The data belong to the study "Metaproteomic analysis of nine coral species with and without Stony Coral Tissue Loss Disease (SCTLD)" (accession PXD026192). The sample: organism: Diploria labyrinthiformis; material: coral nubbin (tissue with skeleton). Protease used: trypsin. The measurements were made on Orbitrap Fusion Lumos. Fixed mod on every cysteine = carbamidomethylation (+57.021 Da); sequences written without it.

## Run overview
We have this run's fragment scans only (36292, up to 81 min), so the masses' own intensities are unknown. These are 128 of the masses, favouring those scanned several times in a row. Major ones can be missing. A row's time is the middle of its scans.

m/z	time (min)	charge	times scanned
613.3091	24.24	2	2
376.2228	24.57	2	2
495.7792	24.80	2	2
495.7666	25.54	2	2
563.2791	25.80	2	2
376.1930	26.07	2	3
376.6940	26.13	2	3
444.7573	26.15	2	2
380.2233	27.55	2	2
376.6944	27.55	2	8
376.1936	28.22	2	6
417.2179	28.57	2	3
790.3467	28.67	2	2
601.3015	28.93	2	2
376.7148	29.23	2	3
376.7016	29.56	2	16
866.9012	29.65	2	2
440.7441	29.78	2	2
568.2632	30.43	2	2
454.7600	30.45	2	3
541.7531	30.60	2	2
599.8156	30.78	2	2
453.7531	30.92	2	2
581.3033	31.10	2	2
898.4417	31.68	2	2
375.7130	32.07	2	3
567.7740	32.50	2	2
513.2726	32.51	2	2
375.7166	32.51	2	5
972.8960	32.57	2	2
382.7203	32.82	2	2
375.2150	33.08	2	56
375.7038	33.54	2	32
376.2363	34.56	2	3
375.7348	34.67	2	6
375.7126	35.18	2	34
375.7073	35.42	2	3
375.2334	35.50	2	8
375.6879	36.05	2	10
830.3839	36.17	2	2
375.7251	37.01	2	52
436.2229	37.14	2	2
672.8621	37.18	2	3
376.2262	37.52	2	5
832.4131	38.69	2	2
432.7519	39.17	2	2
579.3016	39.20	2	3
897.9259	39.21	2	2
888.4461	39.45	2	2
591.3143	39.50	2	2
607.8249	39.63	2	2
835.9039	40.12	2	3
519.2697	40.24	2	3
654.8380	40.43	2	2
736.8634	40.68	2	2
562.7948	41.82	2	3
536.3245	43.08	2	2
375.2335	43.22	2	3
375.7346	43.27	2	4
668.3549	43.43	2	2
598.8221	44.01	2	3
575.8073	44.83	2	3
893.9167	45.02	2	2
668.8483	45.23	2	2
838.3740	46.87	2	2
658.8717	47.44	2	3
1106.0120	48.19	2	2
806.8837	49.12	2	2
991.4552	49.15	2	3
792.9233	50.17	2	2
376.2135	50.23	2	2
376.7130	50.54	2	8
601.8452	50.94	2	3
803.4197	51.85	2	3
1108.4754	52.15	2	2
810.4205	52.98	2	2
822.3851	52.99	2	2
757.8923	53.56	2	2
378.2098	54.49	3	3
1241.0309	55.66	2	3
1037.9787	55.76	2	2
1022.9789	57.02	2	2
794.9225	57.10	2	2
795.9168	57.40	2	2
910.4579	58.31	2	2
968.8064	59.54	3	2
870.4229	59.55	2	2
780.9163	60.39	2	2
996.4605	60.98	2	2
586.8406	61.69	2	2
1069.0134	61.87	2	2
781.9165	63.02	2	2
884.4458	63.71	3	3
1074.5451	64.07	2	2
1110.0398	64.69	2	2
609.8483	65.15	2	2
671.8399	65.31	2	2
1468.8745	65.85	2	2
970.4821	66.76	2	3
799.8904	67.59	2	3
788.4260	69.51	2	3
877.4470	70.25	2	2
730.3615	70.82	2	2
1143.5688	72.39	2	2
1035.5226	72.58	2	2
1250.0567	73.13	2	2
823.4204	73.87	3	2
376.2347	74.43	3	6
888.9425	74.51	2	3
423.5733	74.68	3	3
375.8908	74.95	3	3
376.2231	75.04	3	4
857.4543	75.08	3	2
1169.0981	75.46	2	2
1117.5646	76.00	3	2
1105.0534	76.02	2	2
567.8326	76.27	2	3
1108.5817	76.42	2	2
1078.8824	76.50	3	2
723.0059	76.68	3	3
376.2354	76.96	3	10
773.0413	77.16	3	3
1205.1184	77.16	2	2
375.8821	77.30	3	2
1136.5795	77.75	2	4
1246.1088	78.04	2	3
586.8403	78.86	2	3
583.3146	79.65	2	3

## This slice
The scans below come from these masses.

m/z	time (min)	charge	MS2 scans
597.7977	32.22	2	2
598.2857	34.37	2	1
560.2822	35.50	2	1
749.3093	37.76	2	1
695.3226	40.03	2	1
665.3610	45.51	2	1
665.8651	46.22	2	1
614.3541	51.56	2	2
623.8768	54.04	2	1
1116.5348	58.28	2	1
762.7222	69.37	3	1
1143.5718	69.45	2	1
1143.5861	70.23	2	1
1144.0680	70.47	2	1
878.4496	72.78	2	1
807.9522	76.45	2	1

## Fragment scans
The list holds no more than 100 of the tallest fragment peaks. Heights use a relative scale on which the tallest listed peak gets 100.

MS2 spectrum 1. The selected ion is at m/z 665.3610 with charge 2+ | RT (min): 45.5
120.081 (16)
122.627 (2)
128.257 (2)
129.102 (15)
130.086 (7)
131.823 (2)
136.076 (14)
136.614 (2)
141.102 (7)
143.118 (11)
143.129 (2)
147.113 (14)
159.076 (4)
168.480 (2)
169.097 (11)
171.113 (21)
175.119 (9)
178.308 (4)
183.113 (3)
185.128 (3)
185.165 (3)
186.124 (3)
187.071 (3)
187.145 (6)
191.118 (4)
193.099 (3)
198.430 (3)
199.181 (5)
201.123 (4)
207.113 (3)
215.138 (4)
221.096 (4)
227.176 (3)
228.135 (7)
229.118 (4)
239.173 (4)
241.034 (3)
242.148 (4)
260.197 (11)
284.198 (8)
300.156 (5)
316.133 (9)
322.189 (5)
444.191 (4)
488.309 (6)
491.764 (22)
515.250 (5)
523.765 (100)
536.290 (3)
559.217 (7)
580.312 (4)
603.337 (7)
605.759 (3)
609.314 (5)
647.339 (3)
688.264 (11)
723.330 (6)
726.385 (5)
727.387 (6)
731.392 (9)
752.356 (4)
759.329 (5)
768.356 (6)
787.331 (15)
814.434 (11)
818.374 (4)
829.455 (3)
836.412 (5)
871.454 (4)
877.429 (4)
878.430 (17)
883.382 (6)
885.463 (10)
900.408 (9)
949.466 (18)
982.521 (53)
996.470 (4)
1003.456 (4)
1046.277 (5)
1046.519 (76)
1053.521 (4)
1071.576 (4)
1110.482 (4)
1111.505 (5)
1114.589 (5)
Peptide call: GLIPAM[Oxidation]QDEVLK - 0.90
Marked peaks: [(129.10, "y1-H2O"), (130.09, "y1-NH3"), (141.10, "PA-CO internal"), (143.12, "a2"), (147.11, "y1"), (169.10, "PA internal"), (171.11, "b2"), (199.18, "LI-CO internal"), (201.12, "EV-CO internal"), (227.18, "LI internal"), (229.12, "EV internal"), (260.20, "y2"), (284.20, "b3"), (316.13, "PAM[Oxidation] internal"), (444.19, "PAM[Oxidation]Q internal"), (488.31, "y4"), (491.76, "y9-CH4SO^2"), (515.25, "y9-NH3^2"), (523.77, "y9^2"), (559.22, "PAM[Oxidation]QD internal"), (603.34, "y5"), (688.26, "PAM[Oxidation]QDE internal"), (727.39, "b7"), (731.39, "y6"), (814.43, "y7-CH4SO"), (878.43, "y7"), (885.46, "y8-CH4SO"), (949.47, "y8"), (982.52, "y9-CH4SO"), (1046.52, "y9")]

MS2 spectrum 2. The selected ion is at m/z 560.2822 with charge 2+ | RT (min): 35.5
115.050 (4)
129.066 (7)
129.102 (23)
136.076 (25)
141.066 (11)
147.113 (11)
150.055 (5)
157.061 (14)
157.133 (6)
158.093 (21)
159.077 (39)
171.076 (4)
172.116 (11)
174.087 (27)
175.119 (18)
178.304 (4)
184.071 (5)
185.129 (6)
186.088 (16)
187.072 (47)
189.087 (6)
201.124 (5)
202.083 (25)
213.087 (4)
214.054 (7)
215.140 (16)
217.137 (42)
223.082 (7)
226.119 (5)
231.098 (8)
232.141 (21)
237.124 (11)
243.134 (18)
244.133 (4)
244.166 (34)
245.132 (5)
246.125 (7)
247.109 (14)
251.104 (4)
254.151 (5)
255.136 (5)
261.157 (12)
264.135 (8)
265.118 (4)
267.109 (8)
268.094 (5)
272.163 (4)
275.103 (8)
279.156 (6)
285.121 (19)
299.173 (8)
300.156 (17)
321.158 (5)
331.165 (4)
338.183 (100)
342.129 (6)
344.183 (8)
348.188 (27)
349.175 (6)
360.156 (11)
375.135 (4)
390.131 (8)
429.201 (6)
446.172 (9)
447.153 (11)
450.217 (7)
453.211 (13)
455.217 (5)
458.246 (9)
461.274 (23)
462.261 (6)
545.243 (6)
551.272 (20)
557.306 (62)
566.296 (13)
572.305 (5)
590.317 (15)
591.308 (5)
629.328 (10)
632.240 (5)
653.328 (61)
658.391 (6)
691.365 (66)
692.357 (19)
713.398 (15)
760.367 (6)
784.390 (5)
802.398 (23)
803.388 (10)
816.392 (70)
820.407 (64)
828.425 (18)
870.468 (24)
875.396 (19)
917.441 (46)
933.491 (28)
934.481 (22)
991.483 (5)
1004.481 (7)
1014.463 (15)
Peptide call: N[Deamidated]ALETELSNK - 0.98
Marked peaks: [(129.10, "y1-H2O"), (147.11, "y1"), (159.08, "a2"), (187.07, "b2"), (244.13, "y2-NH3"), (261.16, "y2"), (272.16, "a3"), (300.16, "b3"), (331.17, "y3-NH3"), (344.18, "LET internal"), (348.19, "y3"), (429.20, "b4"), (458.25, "y8-H2O^2"), (461.27, "y4"), (551.27, "prec-H2O^2"), (572.31, "y5-H2O"), (590.32, "y5"), (691.37, "y6"), (802.40, "y7-H2O"), (803.39, "y7-NH3"), (820.41, "y7"), (933.49, "y8")]

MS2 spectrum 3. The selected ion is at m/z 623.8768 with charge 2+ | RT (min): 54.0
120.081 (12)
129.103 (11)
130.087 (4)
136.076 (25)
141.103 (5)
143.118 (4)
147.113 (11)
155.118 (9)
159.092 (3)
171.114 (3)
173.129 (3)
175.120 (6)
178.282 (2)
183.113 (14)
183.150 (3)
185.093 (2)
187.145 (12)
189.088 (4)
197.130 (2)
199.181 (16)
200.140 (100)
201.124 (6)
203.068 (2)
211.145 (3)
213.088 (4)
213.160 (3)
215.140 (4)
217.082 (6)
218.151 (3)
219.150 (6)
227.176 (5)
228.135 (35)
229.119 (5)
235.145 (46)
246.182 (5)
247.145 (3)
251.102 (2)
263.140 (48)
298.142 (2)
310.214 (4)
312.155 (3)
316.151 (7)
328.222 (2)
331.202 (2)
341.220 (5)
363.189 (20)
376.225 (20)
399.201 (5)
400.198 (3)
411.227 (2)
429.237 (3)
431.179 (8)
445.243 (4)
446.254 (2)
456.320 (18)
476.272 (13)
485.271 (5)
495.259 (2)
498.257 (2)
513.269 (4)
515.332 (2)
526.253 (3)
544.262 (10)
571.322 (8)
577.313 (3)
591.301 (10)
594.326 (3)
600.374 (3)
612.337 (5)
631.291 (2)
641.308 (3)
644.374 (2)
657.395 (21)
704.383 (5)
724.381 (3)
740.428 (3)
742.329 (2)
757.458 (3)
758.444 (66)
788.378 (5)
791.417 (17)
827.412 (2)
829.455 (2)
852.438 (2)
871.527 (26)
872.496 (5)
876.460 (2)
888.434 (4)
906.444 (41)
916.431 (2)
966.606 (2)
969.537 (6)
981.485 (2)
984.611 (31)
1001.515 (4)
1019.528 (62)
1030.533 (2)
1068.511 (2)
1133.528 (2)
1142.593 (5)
Peptide call: YVLIASGSPLVK - 0.99
Marked peaks: [(129.10, "y1-H2O"), (130.09, "y1-NH3"), (136.08, "Imm-Y"), (147.11, "y1"), (235.15, "a2"), (246.18, "y2"), (263.14, "b2"), (310.21, "PLV internal"), (376.23, "b3"), (456.32, "y4"), (600.37, "y6"), (740.43, "y8-H2O"), (758.44, "y8"), (871.53, "y9"), (966.61, "y10-H2O"), (984.61, "y10")]

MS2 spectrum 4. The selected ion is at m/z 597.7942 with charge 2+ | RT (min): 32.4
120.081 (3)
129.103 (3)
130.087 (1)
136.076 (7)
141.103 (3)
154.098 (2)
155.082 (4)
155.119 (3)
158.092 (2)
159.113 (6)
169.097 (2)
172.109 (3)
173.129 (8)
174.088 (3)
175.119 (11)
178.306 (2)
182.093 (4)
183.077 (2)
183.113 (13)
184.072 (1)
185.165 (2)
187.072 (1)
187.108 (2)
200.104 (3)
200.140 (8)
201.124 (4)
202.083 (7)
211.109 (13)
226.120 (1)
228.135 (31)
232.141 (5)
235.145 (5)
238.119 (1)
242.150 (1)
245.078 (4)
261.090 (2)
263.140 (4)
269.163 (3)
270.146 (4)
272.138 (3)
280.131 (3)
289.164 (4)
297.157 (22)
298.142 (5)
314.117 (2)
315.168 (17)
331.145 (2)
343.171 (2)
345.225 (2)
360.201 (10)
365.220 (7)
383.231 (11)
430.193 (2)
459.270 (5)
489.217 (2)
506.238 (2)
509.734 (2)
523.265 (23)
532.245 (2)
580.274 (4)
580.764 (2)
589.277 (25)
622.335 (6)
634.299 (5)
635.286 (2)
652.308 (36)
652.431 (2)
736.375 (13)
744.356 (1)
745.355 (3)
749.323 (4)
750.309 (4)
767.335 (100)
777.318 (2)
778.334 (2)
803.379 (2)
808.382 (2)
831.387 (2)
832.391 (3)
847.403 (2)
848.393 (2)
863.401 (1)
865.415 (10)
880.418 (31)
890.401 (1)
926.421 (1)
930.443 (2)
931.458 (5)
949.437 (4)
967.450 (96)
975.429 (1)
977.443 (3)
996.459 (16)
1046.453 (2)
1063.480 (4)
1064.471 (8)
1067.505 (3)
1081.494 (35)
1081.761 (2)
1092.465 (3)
Peptide call: INSIDEYANR - 0.99
Marked peaks: [(136.08, "Imm-Y"), (158.09, "y1-NH3"), (173.13, "SI-CO internal"), (174.09, "NS-CO internal"), (175.12, "y1"), (183.11, "SI-H2O internal"), (184.07, "NS-H2O internal"), (200.14, "a2"), (201.12, "SI internal"), (202.08, "NS internal"), (211.11, "b2-NH3"), (228.14, "b2"), (245.08, "DE internal"), (272.14, "y2-NH3"), (289.16, "y2"), (297.16, "b3-H2O"), (298.14, "b3-NH3"), (315.17, "b3"), (343.17, "y3-NH3"), (360.20, "y3"), (430.19, "NSID internal"), (506.24, "y4-NH3"), (523.27, "y4"), (532.25, "y9-H2O^2"), (589.28, "prec-NH3^2"), (634.30, "y5-H2O"), (635.29, "y5-NH3"), (652.31, "y5"), (749.32, "y6-H2O"), (750.31, "y6-NH3"), (767.34, "y6"), (863.40, "y7-NH3"), (880.42, "y7"), (949.44, "y8-H2O"), (967.45, "y8"), (1063.48, "y9-H2O"), (1064.47, "y9-NH3"), (1081.49, "y9")]
Further peaks fit a co-eluting peptide: QAMENYNIGR, charge 2, m/z 598.28; its peaks: b2 200.10, y2 232.14, b3 331.15, y3 345.23, y4 459.27, y5 622.34, y6 736.38, y7 865.42, y8 996.46, y9 1067.51

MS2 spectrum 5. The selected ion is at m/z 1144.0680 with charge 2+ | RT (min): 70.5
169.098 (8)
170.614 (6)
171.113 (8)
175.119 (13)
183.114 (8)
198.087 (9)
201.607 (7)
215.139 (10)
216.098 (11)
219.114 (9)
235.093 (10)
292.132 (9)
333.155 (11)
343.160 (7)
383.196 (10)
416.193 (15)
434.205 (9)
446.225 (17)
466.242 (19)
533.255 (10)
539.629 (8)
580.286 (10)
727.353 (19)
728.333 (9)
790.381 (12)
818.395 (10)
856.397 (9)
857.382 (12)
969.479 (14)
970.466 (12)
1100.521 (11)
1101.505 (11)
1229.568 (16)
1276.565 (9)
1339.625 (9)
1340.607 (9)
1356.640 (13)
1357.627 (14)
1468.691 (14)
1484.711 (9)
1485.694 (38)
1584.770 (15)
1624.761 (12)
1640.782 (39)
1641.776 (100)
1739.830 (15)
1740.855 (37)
Peptide call: FANTLVGVQQQ[Deamidated]MLEFNQYR - 0.70; or FANTLVGVQQQMLEFN[Deamidated]QYR - 0.20
The fragments leave the site open.
Marked peaks for the first candidate: [(175.12, "y1"), (198.09, "NT-H2O internal"), (215.14, "TL internal"), (216.10, "NT internal"), (219.11, "b2"), (292.13, "QY internal"), (333.16, "b3"), (416.19, "b4-H2O"), (434.21, "b4"), (466.24, "y3"), (580.29, "y4"), (727.35, "y5"), (856.40, "y6"), (969.48, "y7"), (1100.52, "y8"), (1229.57, "y9"), (1339.63, "y10-H2O"), (1340.61, "y10-NH3"), (1357.63, "y10"), (1485.69, "y11"), (1584.77, "y12"), (1624.76, "y13-NH3"), (1641.78, "y13"), (1740.86, "y14")]

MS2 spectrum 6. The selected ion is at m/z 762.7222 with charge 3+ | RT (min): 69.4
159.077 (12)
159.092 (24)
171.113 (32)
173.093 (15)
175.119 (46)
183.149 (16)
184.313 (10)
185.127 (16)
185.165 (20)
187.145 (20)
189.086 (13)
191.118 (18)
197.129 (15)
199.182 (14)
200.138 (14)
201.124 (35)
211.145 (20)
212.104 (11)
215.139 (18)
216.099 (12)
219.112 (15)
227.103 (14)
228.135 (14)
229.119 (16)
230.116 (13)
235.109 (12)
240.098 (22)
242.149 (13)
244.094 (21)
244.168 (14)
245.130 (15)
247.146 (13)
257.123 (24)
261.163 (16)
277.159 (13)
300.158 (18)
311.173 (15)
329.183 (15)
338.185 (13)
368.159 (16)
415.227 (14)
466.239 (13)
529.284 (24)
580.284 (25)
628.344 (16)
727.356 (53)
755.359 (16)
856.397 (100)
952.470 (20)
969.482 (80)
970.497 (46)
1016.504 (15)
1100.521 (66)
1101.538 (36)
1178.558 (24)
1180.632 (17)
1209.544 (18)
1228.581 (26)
Peptide call: FANTLVGVQQQMLEFNQYR - 0.99
Marked peaks: [(175.12, "y1"), (191.12, "a2"), (219.11, "b2"), (311.17, "NTL-H2O internal"), (329.18, "NTL internal"), (338.19, "y2"), (466.24, "y3"), (529.28, "b5-H2O"), (580.28, "y4"), (628.34, "b6-H2O"), (727.36, "y5"), (856.40, "y6"), (969.48, "y7"), (1100.52, "y8"), (1228.58, "y9")]

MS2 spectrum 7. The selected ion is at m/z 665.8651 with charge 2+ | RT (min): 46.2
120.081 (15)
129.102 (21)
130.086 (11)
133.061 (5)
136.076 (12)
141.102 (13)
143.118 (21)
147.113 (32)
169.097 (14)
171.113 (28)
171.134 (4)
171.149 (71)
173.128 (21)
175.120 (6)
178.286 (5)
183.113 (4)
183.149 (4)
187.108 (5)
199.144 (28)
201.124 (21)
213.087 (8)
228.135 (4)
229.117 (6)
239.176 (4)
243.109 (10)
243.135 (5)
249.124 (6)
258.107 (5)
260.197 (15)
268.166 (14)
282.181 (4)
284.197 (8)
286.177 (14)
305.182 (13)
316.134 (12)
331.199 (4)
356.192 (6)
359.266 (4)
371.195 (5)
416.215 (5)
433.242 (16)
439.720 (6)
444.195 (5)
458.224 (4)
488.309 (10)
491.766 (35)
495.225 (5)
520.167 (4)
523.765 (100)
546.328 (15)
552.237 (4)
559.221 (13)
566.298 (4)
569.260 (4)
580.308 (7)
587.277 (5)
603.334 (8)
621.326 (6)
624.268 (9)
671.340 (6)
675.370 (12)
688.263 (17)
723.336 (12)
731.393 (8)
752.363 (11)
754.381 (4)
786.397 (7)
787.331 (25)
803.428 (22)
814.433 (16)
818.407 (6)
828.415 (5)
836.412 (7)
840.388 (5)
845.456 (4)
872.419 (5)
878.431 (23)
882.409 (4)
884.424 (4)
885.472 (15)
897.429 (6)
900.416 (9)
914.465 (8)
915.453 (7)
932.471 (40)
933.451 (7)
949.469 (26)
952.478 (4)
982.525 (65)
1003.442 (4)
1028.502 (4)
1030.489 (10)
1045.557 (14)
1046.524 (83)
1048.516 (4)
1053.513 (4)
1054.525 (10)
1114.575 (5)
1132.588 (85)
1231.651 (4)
Peptide call: GLIPAM[Oxidation]QDEVLK with an M+1 precursor - 0.90
Marked peaks: [(129.10, "y1-H2O"), (130.09, "y1-NH3"), (143.12, "a2"), (147.11, "y1"), (171.11, "b2"), (260.20, "y2"), (282.18, "IPA internal"), (284.20, "b3"), (316.13, "PAM[Oxidation] internal"), (359.27, "y3"), (439.72, "y7^2"), (444.20, "PAM[Oxidation]Q internal"), (488.31, "y4"), (491.77, "y9-CH4SO^2"), (523.77, "y9^2"), (559.22, "PAM[Oxidation]QD internal"), (580.31, "y10^2"), (603.33, "y5"), (688.26, "PAM[Oxidation]QDE internal"), (731.39, "y6"), (814.43, "y7-CH4SO"), (878.43, "y7"), (885.47, "y8-CH4SO"), (949.47, "y8"), (982.53, "y9-CH4SO"), (1028.50, "y9-H2O"), (1046.52, "y9")]

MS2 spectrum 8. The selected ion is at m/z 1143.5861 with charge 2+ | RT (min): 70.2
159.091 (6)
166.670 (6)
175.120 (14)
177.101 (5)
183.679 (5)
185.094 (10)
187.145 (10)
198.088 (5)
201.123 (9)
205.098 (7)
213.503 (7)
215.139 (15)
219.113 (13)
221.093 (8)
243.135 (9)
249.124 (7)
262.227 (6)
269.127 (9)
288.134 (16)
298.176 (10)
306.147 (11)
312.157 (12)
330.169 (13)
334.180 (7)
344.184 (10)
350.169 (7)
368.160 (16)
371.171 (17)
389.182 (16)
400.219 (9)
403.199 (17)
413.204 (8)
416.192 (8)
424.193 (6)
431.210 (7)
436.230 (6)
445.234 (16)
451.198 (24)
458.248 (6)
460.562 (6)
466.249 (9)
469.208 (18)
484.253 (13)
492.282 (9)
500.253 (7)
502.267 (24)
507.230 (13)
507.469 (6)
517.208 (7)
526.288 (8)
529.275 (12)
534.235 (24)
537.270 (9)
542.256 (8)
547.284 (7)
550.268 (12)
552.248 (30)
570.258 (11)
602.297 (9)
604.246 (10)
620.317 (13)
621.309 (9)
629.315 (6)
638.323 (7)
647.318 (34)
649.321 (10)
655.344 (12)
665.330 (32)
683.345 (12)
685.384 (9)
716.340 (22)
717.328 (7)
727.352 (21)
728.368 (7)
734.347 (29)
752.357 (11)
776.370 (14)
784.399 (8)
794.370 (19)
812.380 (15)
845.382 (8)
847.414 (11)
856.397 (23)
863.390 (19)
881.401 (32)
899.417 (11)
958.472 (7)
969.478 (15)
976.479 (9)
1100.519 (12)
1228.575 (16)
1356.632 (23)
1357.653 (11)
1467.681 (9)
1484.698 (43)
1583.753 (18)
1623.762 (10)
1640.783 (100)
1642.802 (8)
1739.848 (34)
The same neutral mass as scan 6, in a different charge state. Shared peaks include scan 6's b2, y1, y3, y5, y6, y7, y8 and y9.
Peptide call: FANTLVGVQQQMLEFNQYR - 0.90
Marked peaks: [(175.12, "y1"), (219.11, "b2"), (400.22, "ANTL internal"), (416.19, "b4-H2O"), (466.25, "y3"), (484.25, "VQQQ internal"), (529.28, "b5-H2O"), (547.28, "b5"), (727.35, "y5"), (734.35, "y11-NH3^2"), (812.38, "y13-NH3^2"), (856.40, "y6"), (969.48, "y7"), (1100.52, "y8"), (1228.58, "y9"), (1356.63, "y10"), (1467.68, "y11-NH3"), (1484.70, "y11"), (1583.75, "y12"), (1623.76, "y13-NH3"), (1640.78, "y13"), (1739.85, "y14")]

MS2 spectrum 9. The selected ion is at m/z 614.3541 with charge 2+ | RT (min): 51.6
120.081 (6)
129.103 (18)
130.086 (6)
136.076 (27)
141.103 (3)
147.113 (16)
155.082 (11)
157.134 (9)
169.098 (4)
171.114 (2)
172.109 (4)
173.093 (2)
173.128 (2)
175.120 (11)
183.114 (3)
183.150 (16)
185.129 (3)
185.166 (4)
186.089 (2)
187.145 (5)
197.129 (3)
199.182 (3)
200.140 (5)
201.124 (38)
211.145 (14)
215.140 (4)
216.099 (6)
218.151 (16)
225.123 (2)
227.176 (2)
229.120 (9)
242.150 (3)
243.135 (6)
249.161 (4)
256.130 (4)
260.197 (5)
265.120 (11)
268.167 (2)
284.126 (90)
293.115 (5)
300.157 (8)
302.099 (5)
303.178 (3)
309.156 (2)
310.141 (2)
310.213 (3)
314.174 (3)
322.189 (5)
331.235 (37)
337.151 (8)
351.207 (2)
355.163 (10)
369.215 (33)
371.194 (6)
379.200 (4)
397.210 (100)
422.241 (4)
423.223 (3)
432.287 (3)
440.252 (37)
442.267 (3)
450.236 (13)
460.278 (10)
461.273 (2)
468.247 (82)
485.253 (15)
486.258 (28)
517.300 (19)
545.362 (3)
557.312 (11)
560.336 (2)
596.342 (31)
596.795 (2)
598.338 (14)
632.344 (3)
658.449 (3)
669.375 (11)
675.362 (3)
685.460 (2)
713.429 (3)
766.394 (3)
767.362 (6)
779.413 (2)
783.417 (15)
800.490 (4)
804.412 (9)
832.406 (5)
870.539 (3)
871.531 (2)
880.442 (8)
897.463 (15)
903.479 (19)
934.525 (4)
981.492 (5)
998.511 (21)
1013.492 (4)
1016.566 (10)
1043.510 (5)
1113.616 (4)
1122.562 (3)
Peptide call: LPIVEDVNSLK with an M+1 precursor - 0.90
Marked peaks: [(129.10, "y1-H2O"), (130.09, "y1-NH3"), (147.11, "y1"), (183.15, "a2"), (211.15, "b2"), (260.20, "y2"), (461.27, "y4"), (557.31, "y10^2"), (560.34, "y5"), (675.36, "y6"), (804.41, "y7"), (903.48, "y8"), (1016.57, "y9"), (1113.62, "y10")]

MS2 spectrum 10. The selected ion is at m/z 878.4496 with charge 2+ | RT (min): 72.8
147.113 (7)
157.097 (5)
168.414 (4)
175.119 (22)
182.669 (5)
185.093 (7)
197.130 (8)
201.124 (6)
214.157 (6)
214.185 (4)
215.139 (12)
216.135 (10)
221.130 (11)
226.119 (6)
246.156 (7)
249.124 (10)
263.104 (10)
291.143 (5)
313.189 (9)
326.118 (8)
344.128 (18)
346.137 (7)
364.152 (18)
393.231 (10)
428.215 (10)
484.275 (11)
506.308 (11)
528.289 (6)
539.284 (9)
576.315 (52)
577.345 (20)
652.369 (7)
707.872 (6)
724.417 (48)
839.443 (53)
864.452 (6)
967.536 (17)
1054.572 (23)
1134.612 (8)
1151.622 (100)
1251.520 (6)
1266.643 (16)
Peptide call: QM[Oxidation]TIDPSKEFAVFAR - 0.90
Marked peaks: [(157.10, "PS-CO internal"), (175.12, "y1"), (185.09, "PS internal"), (197.13, "TI-H2O internal"), (215.14, "TI internal"), (216.14, "SK internal"), (246.16, "y2"), (313.19, "PSK internal"), (393.23, "y3"), (428.22, "DPSK internal"), (484.28, "y8^2"), (576.32, "y10^2"), (839.44, "y7"), (967.54, "y8"), (1054.57, "y9"), (1151.62, "y10"), (1266.64, "y11")]

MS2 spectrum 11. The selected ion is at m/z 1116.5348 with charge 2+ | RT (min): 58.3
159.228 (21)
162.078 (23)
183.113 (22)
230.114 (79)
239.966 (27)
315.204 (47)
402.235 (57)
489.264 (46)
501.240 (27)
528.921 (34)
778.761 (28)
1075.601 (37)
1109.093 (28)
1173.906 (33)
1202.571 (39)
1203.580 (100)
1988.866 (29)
Peptide call: TAGLLGTNN[Deamidated]GEPSDDWLSPTGK with an M+1 precursor - 0.45; or TAGLLGTN[Deamidated]NGEPSDDWLSPTGK with an M+1 precursor - 0.10
Marked peaks for the first candidate: [(230.11, "b3"), (402.24, "y4"), (489.26, "y5"), (1202.57, "y11"), (1203.58, "y11 isotope")]

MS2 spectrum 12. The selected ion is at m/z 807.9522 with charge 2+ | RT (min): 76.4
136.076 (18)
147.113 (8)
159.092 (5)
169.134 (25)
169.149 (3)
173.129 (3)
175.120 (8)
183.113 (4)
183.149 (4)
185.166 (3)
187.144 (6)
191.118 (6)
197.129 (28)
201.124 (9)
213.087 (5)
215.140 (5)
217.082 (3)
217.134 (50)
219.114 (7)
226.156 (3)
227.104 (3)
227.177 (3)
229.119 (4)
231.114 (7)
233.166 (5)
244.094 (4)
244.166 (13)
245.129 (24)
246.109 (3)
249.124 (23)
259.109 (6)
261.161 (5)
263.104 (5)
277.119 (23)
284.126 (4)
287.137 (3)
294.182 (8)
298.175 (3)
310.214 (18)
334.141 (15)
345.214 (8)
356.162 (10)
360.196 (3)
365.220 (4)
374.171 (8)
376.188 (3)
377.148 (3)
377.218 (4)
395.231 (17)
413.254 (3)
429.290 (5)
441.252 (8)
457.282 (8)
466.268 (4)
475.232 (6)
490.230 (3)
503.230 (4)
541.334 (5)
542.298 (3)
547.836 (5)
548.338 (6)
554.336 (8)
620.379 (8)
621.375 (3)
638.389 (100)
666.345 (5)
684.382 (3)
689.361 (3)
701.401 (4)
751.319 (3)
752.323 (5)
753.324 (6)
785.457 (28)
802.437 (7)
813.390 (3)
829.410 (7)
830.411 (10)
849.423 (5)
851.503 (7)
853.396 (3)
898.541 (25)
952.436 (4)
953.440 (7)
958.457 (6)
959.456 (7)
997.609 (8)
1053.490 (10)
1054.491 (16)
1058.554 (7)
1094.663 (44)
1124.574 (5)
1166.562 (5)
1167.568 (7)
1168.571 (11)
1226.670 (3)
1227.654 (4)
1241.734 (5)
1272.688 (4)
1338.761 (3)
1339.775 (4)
Peptide call: EFPFPVLFPPVTPK - 0.99
Marked peaks: [(147.11, "y1"), (226.16, "y2-H2O"), (244.17, "y2"), (249.12, "a2"), (259.11, "b2-H2O"), (277.12, "b2"), (294.18, "PPV internal"), (298.18, "PVT internal"), (310.21, "PVL internal"), (345.21, "y3"), (356.16, "b3-H2O"), (374.17, "b3"), (395.23, "PPVT internal"), (441.25, "PFPV internal"), (457.28, "FPVL internal"), (503.23, "b4-H2O"), (541.33, "y5"), (547.84, "y10^2"), (548.34, "y10^2 isotope"), (554.34, "PFPVL internal"), (620.38, "y6-H2O"), (621.38, "y11^2"), (638.39, "y6"), (701.40, "PFPVLF internal"), (785.46, "y7"), (898.54, "y8"), (997.61, "y9"), (1094.66, "y10"), (1241.73, "y11")]

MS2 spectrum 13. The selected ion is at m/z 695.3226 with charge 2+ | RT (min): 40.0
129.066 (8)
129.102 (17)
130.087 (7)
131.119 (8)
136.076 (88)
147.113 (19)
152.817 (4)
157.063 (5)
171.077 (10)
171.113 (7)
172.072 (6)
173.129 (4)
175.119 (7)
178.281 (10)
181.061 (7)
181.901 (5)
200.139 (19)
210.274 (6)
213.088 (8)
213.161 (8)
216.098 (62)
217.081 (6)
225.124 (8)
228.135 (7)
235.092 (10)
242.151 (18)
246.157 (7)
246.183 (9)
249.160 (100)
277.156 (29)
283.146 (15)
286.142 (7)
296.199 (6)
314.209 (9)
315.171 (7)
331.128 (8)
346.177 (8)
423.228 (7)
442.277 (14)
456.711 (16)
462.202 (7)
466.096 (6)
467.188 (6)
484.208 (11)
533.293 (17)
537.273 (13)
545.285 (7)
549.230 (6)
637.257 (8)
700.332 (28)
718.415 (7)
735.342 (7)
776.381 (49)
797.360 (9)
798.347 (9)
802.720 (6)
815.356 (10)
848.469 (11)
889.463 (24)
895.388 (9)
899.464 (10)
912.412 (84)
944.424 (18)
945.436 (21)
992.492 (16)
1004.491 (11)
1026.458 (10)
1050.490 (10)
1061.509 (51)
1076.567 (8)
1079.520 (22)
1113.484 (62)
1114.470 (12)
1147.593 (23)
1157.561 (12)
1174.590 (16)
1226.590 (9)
Peptide call: YLSNPDYNFEK - 0.99
Marked peaks: [(129.10, "y1-H2O"), (130.09, "y1-NH3"), (136.08, "Imm-Y"), (147.11, "y1"), (213.09, "PD internal"), (249.16, "a2"), (277.16, "b2"), (346.18, "b3-H2O"), (423.23, "y3"), (456.71, "y7^2"), (537.27, "y4"), (700.33, "y5"), (797.36, "y6-H2O"), (815.36, "y6"), (895.39, "y7-NH3"), (912.41, "y7"), (1026.46, "y8"), (1113.48, "y9"), (1114.47, "b9"), (1226.59, "y10")]

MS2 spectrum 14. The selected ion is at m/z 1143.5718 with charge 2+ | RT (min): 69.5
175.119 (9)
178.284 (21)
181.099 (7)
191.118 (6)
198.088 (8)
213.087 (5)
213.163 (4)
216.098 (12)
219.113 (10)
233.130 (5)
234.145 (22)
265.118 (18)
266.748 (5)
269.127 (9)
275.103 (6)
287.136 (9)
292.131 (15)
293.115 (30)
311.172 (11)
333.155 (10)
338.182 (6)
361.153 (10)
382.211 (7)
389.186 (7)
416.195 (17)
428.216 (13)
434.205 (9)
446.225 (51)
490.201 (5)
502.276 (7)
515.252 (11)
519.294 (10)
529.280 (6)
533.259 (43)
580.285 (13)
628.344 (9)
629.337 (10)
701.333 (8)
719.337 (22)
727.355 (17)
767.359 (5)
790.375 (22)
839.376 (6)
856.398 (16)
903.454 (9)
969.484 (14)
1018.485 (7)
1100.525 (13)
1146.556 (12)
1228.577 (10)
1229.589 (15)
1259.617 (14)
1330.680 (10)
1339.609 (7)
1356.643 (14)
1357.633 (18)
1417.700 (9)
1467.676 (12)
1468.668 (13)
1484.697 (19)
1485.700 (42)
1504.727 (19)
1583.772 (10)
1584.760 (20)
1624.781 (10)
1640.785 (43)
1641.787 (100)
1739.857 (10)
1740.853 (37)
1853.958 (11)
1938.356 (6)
The same neutral mass as scan 6, in a different charge state and at about the same time. Shared peaks include scan 6's y1, y2, y4, y5, y6, y7, y8 and y9.
Peptide call: FANTLVGVQQQMLEFNQYR - 0.99
Marked peaks: [(175.12, "y1"), (191.12, "a2"), (219.11, "b2"), (269.13, "ANT-H2O internal"), (287.14, "ANT internal"), (333.16, "b3"), (338.18, "y2"), (416.20, "b4-H2O"), (434.21, "b4"), (529.28, "b5-H2O"), (580.29, "y4"), (628.34, "b6-H2O"), (629.34, "b6-NH3"), (727.36, "y5"), (839.38, "y6-NH3"), (856.40, "y6"), (969.48, "y7"), (1100.53, "y8"), (1228.58, "y9"), (1229.59, "y9 isotope"), (1339.61, "y10-NH3"), (1356.64, "y10"), (1467.68, "y11-NH3"), (1468.67, "y11-NH3 isotope"), (1484.70, "y11"), (1583.77, "y12"), (1640.79, "y13"), (1739.86, "y14")]

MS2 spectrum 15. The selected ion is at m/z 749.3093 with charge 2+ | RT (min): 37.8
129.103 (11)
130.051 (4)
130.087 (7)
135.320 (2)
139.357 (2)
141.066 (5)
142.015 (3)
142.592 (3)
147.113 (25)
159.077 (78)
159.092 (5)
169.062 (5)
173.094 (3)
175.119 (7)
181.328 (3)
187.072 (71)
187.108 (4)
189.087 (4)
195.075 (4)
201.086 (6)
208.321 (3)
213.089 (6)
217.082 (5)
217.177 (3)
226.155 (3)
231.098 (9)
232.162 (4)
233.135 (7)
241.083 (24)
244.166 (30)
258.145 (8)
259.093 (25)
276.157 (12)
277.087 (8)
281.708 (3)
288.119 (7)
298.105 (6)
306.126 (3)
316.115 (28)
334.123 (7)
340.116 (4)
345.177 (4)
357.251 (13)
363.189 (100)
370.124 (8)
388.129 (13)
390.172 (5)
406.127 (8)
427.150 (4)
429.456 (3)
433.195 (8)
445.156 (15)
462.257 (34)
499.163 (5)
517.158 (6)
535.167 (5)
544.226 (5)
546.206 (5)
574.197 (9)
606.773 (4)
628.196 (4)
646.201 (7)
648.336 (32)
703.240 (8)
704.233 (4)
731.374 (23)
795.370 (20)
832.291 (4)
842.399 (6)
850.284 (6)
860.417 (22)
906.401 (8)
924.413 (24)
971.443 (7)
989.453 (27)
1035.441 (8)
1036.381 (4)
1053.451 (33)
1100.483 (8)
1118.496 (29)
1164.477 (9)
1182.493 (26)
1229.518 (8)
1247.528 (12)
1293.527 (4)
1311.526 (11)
Peptide call: DAEEEEM[Oxidation]WVSEK - 0.99
Marked peaks: [(129.10, "y1-H2O"), (130.09, "y1-NH3"), (147.11, "y1"), (159.08, "a2"), (159.09, "Imm-W"), (169.06, "b2-H2O"), (173.09, "AE-CO internal"), (187.07, "b2"), (187.11, "VS internal"), (189.09, "SE-CO internal"), (201.09, "AE internal"), (217.08, "SE internal"), (231.10, "EE-CO internal"), (241.08, "EE-H2O internal"), (258.15, "y2-H2O"), (259.09, "EE internal"), (276.16, "y2"), (277.09, "EM[Oxidation] internal"), (288.12, "a3"), (298.11, "b3-H2O"), (306.13, "M[Oxidation]W-CO internal"), (316.12, "b3"), (334.12, "M[Oxidation]W internal"), (345.18, "y3-H2O"), (363.19, "y3"), (406.13, "EEM[Oxidation] internal"), (427.15, "b4-H2O"), (445.16, "b4"), (462.26, "y4"), (535.17, "EEEM[Oxidation] internal"), (546.21, "a5"), (574.20, "b5"), (648.34, "y5"), (703.24, "b6"), (731.37, "y6-CH4SO"), (795.37, "y6"), (850.28, "b7"), (860.42, "y7-CH4SO"), (906.40, "y7-H2O"), (924.41, "y7"), (989.45, "y8-CH4SO"), (1035.44, "y8-H2O"), (1053.45, "y8"), (1118.50, "y9-CH4SO"), (1164.48, "y9-H2O"), (1182.49, "y9"), (1293.53, "y10-H2O"), (1311.53, "y10")]

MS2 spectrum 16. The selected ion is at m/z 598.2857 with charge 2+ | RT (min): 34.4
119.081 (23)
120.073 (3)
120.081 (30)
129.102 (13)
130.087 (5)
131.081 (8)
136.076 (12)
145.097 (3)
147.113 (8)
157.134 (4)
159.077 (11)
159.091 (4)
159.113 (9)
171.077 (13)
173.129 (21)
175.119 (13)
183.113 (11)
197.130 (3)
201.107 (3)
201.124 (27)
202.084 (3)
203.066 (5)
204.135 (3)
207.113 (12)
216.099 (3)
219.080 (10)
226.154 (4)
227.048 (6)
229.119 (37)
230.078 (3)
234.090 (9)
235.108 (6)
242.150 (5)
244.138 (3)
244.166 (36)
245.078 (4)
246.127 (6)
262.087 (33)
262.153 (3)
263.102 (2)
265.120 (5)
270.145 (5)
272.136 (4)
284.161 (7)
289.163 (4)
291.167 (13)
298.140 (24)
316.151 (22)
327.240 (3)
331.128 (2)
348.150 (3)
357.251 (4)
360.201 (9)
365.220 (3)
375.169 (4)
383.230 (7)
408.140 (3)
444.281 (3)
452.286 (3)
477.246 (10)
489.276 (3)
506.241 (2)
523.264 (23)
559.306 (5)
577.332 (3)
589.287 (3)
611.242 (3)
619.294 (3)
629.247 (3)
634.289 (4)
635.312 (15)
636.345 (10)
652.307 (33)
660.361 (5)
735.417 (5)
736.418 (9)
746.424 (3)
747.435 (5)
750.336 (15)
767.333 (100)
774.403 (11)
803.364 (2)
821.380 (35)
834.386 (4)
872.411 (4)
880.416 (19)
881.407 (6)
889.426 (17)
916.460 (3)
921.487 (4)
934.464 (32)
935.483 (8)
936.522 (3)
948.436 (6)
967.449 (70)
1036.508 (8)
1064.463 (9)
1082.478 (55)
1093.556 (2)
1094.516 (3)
Against scan 4, this peptide measures about 0.98 Da heavier. Recurring here: scan 4's y1, y2, y3, y4, y5, y6, y7 and y8. Moved by the same mass: that scan's b2 to 229.12, b3 to 316.15, y9 to 1082.48.
Peptide call: IN[Deamidated]SIDEYANR - 0.99
Marked peaks: [(136.08, "Imm-Y"), (175.12, "y1"), (201.12, "a2"), (203.07, "N[Deamidated]S internal"), (207.11, "YA-CO internal"), (229.12, "b2"), (235.11, "YA internal"), (245.08, "DE internal"), (272.14, "y2-NH3"), (289.16, "y2"), (298.14, "b3-H2O"), (316.15, "b3"), (360.20, "y3"), (375.17, "y6-H2O^2"), (408.14, "DEY internal"), (506.24, "y4-NH3"), (523.26, "y4"), (652.31, "y5"), (767.33, "y6"), (880.42, "y7"), (967.45, "y8"), (1064.46, "y9-H2O"), (1082.48, "y9")]

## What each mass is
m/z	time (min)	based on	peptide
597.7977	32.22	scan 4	INSIDEYANR
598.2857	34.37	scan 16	IN[Deamidated]SIDEYANR
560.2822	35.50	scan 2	N[Deamidated]ALETELSNK
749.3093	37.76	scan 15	DAEEEEM[Oxidation]WVSEK
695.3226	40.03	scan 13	YLSNPDYNFEK
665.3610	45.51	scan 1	GLIPAM[Oxidation]QDEVLK
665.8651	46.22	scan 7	GLIPAM[Oxidation]QDEVLK with an M+1 precursor
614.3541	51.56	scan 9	LPIVEDVNSLK with an M+1 precursor
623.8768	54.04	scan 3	YVLIASGSPLVK
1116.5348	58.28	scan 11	TAGLLGTNN[Deamidated]GEPSDDWLSPTGK with an M+1 precursor (only a guess)
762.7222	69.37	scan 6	FANTLVGVQQQMLEFNQYR
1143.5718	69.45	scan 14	FANTLVGVQQQMLEFNQYR
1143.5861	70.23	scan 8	FANTLVGVQQQMLEFNQYR
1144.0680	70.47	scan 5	FANTLVGVQQQ[Deamidated]MLEFNQYR (site uncertain)
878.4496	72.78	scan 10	QM[Oxidation]TIDPSKEFAVFAR
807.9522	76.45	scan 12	EFPFPVLFPPVTPK